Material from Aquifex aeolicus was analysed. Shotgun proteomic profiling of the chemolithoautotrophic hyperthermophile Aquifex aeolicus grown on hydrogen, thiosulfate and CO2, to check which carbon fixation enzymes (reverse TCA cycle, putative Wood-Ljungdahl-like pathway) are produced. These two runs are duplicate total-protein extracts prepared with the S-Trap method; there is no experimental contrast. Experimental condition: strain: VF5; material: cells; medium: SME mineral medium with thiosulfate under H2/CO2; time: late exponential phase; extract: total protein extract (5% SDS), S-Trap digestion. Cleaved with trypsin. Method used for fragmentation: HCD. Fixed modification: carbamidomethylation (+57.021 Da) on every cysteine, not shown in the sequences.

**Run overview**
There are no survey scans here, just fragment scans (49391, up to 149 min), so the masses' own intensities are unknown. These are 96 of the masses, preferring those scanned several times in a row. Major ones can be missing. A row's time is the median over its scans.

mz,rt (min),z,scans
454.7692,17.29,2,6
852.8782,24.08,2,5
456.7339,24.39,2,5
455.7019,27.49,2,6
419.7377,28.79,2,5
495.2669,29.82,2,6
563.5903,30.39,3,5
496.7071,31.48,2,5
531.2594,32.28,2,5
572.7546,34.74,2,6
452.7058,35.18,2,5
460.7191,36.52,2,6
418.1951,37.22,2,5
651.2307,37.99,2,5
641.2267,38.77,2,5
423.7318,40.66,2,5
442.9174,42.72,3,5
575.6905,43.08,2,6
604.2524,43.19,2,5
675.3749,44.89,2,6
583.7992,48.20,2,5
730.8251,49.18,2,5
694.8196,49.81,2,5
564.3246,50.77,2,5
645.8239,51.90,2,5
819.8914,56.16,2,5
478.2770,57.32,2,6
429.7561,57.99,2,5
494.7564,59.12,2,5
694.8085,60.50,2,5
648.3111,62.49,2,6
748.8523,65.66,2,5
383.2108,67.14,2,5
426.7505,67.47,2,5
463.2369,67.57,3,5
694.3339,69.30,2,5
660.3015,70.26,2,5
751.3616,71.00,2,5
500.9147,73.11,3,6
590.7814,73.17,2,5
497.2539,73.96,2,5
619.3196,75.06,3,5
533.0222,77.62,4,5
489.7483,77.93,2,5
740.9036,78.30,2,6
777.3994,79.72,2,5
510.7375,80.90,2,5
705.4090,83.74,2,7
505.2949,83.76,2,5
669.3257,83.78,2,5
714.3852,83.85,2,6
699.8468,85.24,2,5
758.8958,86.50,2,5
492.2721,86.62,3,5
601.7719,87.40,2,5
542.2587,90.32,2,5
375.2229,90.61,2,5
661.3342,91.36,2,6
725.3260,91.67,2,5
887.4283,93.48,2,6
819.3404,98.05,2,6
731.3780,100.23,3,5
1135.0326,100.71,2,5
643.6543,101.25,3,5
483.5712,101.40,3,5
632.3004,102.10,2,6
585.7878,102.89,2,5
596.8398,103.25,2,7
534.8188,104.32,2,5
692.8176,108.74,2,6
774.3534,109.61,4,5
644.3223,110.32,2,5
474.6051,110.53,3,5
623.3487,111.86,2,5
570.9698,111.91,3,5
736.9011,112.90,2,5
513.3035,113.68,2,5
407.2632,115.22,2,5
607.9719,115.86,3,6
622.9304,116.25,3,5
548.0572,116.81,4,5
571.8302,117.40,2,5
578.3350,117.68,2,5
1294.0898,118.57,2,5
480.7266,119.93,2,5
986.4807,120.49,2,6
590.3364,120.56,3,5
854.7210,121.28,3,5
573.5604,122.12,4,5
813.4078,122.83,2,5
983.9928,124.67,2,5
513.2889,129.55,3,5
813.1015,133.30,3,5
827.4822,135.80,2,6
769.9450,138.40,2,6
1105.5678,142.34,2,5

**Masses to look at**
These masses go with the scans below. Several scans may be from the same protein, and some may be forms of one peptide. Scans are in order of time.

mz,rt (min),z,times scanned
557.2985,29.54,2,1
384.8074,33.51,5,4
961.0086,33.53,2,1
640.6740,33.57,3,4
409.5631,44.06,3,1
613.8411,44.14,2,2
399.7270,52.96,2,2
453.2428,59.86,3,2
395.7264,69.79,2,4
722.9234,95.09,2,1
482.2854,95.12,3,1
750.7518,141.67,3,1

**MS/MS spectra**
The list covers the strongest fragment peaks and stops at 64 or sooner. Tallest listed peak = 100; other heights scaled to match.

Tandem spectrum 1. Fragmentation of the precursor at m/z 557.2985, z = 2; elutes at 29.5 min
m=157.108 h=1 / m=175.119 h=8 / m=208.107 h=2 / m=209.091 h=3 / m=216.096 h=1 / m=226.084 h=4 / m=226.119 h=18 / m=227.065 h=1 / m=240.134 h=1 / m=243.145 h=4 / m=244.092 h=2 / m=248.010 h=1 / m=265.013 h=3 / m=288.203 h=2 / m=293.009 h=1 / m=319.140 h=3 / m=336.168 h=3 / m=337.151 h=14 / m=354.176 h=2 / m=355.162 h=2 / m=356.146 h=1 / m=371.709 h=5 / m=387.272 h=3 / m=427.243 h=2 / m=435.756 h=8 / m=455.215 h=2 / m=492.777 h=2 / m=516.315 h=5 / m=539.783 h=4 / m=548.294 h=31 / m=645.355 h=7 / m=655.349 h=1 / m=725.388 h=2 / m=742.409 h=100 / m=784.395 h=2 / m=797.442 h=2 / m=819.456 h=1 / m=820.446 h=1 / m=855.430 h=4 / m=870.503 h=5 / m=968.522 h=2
ID: ENKPEEVIR
Confidence: 99%
Protein: Large ribosomal subunit protein uL13 (rplM, O67722)
Matched peaks:
y1	175.119
y2	288.203
y3	387.272
y4	516.315
y5	645.355
y6	742.409
y6++	371.709
y7	870.503
y7++	435.756
y8++	492.777
b2	244.092
y1-H2O	157.108
y6-NH3	725.388
y7-NH3++	427.243
b2-H2O	226.084
b2-NH3	227.065
b3-H2O	354.176
b3-NH3	355.162
b4-H2O++	226.119
a2	216.096
precursor-H2O++	548.294
int NK	243.145
int PEE	356.146
int PEEV	455.215

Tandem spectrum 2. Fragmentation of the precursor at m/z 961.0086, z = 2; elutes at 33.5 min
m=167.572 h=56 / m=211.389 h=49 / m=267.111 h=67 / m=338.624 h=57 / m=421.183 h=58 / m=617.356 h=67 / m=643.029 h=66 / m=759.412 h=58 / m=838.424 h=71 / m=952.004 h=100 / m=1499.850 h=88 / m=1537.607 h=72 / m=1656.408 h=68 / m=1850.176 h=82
ID: GPEHPHQAQKPQPLEVK isolated at M+1
Confidence: 45%
Protein: Large ribosomal subunit protein uL13 (rplM, O67722), if the peptide is right
Matched peaks:
y13	1499.850
b4	421.183
precursor-NH3++	952.004

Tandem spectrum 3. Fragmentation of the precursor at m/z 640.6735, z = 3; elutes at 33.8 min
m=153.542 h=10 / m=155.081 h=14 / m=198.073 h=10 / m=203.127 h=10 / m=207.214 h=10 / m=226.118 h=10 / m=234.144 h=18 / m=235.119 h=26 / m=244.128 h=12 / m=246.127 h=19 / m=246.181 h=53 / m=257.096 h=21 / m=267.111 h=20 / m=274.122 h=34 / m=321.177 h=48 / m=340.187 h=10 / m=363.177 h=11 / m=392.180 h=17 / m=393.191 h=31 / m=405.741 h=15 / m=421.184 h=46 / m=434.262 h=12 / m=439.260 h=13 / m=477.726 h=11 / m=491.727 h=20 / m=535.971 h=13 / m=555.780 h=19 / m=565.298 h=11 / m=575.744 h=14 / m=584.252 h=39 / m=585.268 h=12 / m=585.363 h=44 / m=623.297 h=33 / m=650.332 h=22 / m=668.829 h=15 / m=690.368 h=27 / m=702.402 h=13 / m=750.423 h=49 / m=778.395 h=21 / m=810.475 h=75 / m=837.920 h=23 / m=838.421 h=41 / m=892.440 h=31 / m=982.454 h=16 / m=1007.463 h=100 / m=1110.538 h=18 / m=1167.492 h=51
ID: GPEHPHQAQKPQPLEVK
Confidence: 90%
Protein: Large ribosomal subunit protein uL13 (rplM, O67722)
Matched peaks:
y2	246.181
y5	585.363
y7	810.475
y7++	405.741
y13++	750.423
b2	155.081
b4	421.184
b7++	392.180
b9	982.454
b9++	491.727
b10	1110.538
b10++	555.780
b15++	837.920
a4	393.191
int PLE	340.187
int PHQ	363.177
int PQPLE	565.298
int PHQAQK	690.368
b15++ iso1	838.421

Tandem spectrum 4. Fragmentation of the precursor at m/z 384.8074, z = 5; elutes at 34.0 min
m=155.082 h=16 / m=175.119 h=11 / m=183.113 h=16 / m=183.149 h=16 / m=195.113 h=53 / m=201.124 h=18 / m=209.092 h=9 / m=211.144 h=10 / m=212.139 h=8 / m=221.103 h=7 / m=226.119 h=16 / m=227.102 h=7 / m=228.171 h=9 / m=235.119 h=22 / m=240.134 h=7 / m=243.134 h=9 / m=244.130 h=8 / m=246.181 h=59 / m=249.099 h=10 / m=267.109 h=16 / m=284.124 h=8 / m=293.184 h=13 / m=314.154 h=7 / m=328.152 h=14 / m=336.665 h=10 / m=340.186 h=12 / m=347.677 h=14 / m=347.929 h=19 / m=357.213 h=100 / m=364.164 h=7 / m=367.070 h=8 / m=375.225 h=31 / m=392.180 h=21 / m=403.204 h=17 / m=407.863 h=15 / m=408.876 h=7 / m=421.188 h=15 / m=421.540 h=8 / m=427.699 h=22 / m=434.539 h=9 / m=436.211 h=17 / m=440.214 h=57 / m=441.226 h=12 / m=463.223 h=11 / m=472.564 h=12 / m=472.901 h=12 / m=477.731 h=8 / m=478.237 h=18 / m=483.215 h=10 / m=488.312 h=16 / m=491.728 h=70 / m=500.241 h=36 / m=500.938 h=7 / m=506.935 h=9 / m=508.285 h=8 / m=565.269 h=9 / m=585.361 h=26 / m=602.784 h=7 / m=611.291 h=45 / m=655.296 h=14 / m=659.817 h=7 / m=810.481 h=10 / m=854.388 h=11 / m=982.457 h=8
The same neutral mass as scan 3, at another charge and at about the same time. Shared peaks include that scan's b2, b4, b7++, b9, b9++, y2 and y5.
ID: GPEHPHQAQKPQPLEVK
Confidence: 99%
Protein: Large ribosomal subunit protein uL13 (rplM, O67722)
Matched peaks:
y2	246.181
y3	375.225
y4	488.312
y5	585.361
y5++	293.184
y6++	357.213
b2	155.082
b3	284.124
b4	421.188
b6	655.296
b6++	328.152
b7++	392.180
b8	854.388
b8++	427.699
b9	982.457
b9++	491.728
b11+++	403.204
b13+++	478.237
y2-H2O	228.171
b9-NH3++	483.215
b12-NH3++	659.817
int PL-CO	183.149
int PE-H2O	209.092
int PL	211.144
int PQ	226.119
int PE	227.102
int HP	235.119
int LE	243.134
int EH-H2O	249.099
int EH	267.109
int PLE	340.186
int PEH	364.164
int HPHQ	500.241

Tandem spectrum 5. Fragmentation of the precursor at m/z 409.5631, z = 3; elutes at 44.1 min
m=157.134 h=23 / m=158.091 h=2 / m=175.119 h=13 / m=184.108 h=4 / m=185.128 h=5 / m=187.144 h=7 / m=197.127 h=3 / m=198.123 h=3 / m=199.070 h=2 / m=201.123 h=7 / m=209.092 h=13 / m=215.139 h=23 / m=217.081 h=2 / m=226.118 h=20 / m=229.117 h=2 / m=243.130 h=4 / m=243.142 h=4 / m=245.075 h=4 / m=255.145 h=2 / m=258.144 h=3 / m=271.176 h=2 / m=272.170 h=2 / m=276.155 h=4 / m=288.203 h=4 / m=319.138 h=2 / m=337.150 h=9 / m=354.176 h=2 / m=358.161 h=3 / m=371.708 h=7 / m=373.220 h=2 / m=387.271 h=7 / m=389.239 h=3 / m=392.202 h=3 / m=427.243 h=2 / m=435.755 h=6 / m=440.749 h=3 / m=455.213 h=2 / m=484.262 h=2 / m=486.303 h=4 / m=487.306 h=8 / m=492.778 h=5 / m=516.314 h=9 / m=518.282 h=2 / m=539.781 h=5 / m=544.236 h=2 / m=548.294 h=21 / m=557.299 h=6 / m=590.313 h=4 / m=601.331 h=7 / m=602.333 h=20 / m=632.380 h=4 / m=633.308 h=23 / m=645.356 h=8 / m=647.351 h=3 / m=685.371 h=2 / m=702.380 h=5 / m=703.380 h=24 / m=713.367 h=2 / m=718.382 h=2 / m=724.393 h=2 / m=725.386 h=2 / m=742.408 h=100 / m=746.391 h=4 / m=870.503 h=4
Against scan 1, this peptide measures about 113.09 Da heavier. Recurring here: scan 1's y3, y4, y5, y6, y6++, y7, y7++ and y8++.
ID: LENKPEEVIR
Confidence: 99%
Protein: Large ribosomal subunit protein uL13 (rplM, O67722)
Matched peaks:
y1	175.119
y2	288.203
y3	387.271
y4	516.314
y5	645.356
y6	742.408
y6++	371.708
y7	870.503
y7++	435.755
y8++	492.778
y9++	557.299
b4++	243.142
y1-NH3	158.091
y2-NH3	271.176
y6-H2O	724.393
y6-NH3	725.386
y7-NH3++	427.243
y8-NH3++	484.262
y9-H2O++	548.294
a2	215.139
int EV-CO	201.123
int EV	229.117
int EEV	358.161
int PEEV	455.213

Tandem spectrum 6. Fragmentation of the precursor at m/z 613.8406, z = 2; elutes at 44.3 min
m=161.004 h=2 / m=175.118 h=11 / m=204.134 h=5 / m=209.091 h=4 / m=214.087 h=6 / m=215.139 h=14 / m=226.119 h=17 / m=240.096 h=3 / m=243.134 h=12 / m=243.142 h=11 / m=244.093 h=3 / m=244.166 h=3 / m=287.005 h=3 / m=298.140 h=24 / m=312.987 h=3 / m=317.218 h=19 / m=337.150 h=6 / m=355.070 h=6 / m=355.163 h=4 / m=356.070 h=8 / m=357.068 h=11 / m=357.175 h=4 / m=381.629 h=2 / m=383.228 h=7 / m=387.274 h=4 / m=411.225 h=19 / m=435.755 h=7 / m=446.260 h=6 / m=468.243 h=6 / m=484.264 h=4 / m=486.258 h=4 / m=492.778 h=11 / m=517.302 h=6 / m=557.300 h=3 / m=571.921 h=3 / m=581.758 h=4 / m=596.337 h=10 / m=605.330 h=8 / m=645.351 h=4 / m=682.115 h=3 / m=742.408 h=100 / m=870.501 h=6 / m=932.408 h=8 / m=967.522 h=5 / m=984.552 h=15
The same neutral mass as scan 5, in a different charge state and at about the same time. Shared peaks include scan 5's y1, y3, y5, y6, y7, y7++, y8++ and y9++.
ID: LENKPEEVIR
Confidence: 99%
Protein: Large ribosomal subunit protein uL13 (rplM, O67722)
Matched peaks:
y1	175.118
y3	387.274
y5	645.351
y6	742.408
y7	870.501
y7++	435.755
y8	984.552
y8++	492.778
y9++	557.300
b2	243.134
b3	357.175
y8-NH3	967.522
y8-NH3++	484.264
b4-NH3	468.243
a2	215.139
precursor-NH3++	605.330
int EN	244.093

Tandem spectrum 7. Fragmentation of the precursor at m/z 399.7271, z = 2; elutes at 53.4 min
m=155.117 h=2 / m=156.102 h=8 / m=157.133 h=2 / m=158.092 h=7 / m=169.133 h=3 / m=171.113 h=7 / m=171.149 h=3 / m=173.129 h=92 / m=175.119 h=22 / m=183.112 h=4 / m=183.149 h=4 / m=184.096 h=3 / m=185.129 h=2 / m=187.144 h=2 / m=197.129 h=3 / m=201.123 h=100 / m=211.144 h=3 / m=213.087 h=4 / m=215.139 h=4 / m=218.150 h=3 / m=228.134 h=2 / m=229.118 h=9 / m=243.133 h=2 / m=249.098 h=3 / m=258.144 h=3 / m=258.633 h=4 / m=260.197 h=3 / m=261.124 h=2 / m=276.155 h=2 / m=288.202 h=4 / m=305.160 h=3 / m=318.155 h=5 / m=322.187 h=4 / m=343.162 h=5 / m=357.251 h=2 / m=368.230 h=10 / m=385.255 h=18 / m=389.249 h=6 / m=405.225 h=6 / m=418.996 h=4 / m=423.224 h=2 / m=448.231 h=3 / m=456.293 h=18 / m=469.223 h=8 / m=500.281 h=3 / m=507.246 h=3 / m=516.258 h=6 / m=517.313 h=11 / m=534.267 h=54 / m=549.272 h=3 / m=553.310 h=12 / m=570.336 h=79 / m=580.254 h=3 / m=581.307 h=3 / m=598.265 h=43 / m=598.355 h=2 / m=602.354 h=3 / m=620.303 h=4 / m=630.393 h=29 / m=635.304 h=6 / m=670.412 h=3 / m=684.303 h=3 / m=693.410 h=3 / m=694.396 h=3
ID: DINAPLR
Confidence: 99%
Protein: FMN-binding domain-containing protein (aq_1263, O67302)
Matched peaks:
y1	175.119
y2	288.202
y3	385.255
y4	456.293
y5	570.336
b2	229.118
b3	343.162
y1-NH3	158.092
y3-NH3	368.230
y5-NH3	553.310
a2	201.123
int PL-CO	183.149
int PL	211.144
int IN	228.134

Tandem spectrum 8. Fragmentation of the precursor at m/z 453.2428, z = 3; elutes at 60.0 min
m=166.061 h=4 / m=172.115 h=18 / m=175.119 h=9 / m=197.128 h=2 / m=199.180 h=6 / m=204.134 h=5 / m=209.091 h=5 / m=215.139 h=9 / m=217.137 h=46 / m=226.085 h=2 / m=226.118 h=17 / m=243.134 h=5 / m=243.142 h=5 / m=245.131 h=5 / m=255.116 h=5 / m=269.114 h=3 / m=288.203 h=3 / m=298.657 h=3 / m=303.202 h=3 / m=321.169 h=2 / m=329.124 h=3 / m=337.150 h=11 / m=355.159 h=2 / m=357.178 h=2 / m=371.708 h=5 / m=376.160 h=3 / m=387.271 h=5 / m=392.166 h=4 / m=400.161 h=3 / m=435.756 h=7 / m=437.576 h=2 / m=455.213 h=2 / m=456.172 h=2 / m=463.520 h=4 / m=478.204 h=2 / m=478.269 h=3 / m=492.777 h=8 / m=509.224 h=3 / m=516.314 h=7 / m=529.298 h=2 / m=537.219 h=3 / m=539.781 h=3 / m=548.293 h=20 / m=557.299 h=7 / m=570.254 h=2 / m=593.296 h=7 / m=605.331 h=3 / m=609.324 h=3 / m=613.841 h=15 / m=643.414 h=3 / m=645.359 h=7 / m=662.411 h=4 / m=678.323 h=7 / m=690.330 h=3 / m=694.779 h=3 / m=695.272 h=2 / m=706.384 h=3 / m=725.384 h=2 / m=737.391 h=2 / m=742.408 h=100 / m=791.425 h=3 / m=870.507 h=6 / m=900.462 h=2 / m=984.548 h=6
Relative to scan 5, this peptide measures about 131.04 Da heavier. The peaks in common include scan 5's y4, y5, y6, y6++, y7, y7++, y8++ and y9++.
ID: MLENKPEEVIR
Confidence: 99%
Protein: Large ribosomal subunit protein uL13 (rplM, O67722)
Matched peaks:
y1	175.119
y2	288.203
y3	387.271
y4	516.314
y5	645.359
y6	742.408
y6++	371.708
y7	870.507
y7++	435.756
y8	984.548
y8++	492.777
y9++	557.299
y10++	613.841
b2	245.131
y6-NH3	725.384
y9-H2O++	548.293
y10-NH3++	605.331
a2	217.137
int LE-CO	215.139
int LE	243.134
int LEN	357.178
int PEEV	455.213

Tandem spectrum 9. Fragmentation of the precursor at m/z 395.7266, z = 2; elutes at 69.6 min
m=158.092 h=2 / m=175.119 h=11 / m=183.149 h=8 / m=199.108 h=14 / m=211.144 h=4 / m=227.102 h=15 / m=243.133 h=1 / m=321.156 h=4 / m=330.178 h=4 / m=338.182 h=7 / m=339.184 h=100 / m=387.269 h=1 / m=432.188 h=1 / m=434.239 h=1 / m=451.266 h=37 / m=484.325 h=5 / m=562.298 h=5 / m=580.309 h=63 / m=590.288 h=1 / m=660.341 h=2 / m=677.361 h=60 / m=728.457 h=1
ID: no peptide assigned

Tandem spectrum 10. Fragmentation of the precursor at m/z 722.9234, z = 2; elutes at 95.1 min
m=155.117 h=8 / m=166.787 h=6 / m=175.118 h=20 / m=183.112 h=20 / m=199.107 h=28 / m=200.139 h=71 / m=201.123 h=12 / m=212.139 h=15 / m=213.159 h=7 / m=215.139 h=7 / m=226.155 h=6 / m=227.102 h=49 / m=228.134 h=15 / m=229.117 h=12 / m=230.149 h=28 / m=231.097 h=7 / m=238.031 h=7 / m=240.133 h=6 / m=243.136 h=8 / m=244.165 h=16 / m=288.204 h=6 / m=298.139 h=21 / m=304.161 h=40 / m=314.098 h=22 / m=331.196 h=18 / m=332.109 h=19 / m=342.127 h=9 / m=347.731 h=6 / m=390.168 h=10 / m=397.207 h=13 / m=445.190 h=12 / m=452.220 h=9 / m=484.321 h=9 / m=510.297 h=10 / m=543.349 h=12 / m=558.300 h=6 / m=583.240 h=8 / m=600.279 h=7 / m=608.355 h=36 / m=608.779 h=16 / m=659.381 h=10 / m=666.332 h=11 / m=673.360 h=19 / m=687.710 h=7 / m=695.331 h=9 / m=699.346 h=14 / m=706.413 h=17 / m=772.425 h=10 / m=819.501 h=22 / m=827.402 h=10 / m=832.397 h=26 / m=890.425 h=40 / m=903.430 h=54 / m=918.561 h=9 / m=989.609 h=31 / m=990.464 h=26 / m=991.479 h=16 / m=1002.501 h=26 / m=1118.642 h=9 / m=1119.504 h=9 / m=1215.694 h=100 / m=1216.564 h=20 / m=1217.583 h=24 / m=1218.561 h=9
ID: TKPEAVLYVISPK
Confidence: 99%
Protein: FMN-binding domain-containing protein (aq_1263, O67302)
Matched peaks:
y2	244.165
y3	331.196
y5	543.349
y6	706.413
y7	819.501
y8	918.561
y9	989.609
y10	1118.642
y11	1215.694
y11++	608.355
b2	230.149
y2-H2O	226.155
b2-H2O	212.139
int PEA	298.139
int PEAV	397.207
Looks chimeric with: DSELVAHLYDER [z=2] - y1 175.118, y2 304.161, b3 332.109, b4 445.190, y5 695.331, y6 832.397, y7 903.430, y8 1002.501

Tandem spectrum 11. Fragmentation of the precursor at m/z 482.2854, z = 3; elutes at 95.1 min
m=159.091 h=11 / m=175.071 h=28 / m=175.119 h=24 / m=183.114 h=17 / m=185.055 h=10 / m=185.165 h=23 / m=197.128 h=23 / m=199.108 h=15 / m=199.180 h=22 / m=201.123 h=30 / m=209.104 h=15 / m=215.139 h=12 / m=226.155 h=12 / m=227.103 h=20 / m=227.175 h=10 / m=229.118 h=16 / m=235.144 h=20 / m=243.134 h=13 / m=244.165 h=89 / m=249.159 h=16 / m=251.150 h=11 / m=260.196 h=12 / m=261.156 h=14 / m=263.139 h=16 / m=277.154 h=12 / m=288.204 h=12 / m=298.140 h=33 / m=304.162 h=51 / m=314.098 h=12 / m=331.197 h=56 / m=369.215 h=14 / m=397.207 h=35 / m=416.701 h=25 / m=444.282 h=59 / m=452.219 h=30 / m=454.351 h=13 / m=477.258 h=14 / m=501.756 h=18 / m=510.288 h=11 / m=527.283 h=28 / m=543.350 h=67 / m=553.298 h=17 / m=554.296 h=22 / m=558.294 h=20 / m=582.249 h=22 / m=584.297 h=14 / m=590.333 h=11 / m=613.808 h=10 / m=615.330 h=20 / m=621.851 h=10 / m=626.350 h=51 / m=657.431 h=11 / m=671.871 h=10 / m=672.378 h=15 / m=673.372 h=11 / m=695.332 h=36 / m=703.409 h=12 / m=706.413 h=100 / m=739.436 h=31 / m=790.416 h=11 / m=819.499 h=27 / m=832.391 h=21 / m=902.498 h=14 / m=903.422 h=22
Same neutral mass as scan 10, in a different charge state and at about the same time. Recurring here: scan 10's y2, y3, y5, y6 and y7.
ID: TKPEAVLYVISPK
Confidence: 99%
Protein: FMN-binding domain-containing protein (aq_1263, O67302)
Matched peaks:
y2	244.165
y3	331.197
y4	444.282
y5	543.350
y6	706.413
y7	819.499
b5	527.283
b6	626.350
b7	739.436
b8	902.498
y2-H2O	226.155
int PEA	298.140
int PEAV	397.207

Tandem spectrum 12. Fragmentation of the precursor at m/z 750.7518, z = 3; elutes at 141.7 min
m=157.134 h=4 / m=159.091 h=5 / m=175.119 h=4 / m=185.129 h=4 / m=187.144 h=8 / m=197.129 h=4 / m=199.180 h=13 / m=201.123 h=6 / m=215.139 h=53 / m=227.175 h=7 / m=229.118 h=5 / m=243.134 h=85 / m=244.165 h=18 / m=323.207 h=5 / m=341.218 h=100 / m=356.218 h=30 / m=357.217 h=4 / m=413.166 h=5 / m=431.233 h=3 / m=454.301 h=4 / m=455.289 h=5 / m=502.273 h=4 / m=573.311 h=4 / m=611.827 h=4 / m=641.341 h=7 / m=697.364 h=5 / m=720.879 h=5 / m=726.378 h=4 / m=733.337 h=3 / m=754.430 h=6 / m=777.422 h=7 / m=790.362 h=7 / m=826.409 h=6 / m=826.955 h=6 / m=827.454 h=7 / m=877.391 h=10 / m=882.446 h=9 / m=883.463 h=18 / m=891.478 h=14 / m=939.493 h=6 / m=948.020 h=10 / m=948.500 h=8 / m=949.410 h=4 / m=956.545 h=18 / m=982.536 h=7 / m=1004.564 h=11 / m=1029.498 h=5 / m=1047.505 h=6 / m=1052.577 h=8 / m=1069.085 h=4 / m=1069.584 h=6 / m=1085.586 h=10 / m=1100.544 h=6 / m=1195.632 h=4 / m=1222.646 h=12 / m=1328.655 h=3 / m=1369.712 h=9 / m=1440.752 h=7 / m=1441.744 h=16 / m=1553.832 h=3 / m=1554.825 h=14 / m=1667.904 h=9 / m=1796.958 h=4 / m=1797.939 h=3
ID: IELIEVLAFHEPLEYLPPK
Confidence: 99%
Protein: FMN-binding domain-containing protein (aq_1263, O67302)
Matched peaks:
y2	244.165
y3	341.218
y4	454.301
y8	956.545
y9	1085.586
y10	1222.646
y10++	611.827
y11	1369.712
y12	1440.752
y12++	720.879
y13	1553.832
y13++	777.422
y14++	826.955
y15++	891.478
y16++	948.020
y17++	1004.564
y18++	1069.085
b2	243.134
b3	356.218
b15	1796.958
b18++	1052.577
y3-H2O	323.207
a2	215.139
int LA-CO	157.134
int LA	185.129
int LI-CO	199.180
int EV-CO	201.123
int LI	227.175
int EV	229.118
int LIEV	455.289
y14++ iso1	827.454
y18++ iso1	1069.584

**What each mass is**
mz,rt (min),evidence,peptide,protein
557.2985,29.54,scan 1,ENKPEEVIR,rplM
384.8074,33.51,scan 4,GPEHPHQAQKPQPLEVK,rplM
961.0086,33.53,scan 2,GPEHPHQAQKPQPLEVK isolated at M+1 (only a guess),"rplM, if the peptide is right"
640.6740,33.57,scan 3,GPEHPHQAQKPQPLEVK,rplM
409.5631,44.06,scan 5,LENKPEEVIR,rplM
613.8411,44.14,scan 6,LENKPEEVIR,rplM
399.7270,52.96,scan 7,DINAPLR,FMN-binding domain-containing protein (O67302)
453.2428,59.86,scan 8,MLENKPEEVIR,rplM
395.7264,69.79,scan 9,not assigned,-
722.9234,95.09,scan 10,TKPEAVLYVISPK,FMN-binding domain-containing protein (O67302)
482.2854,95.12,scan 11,TKPEAVLYVISPK,FMN-binding domain-containing protein (O67302)
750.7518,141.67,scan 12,IELIEVLAFHEPLEYLPPK,FMN-binding domain-containing protein (O67302)

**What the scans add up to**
- Scans 1, 3, 4, 5, 6 and 8: 4 peptides of Large ribosomal subunit protein uL13 (rplM, O67722). These scans cover residues 92-102 and 127-143 of its 144 residues. Scan 2 may belong here too.
- Scans 7, 10, 11 and 12: 3 peptides of FMN-binding domain-containing protein (aq_1263, O67302). These scans cover residues 98-110, 113-131 and 141-147 of its 184 residues.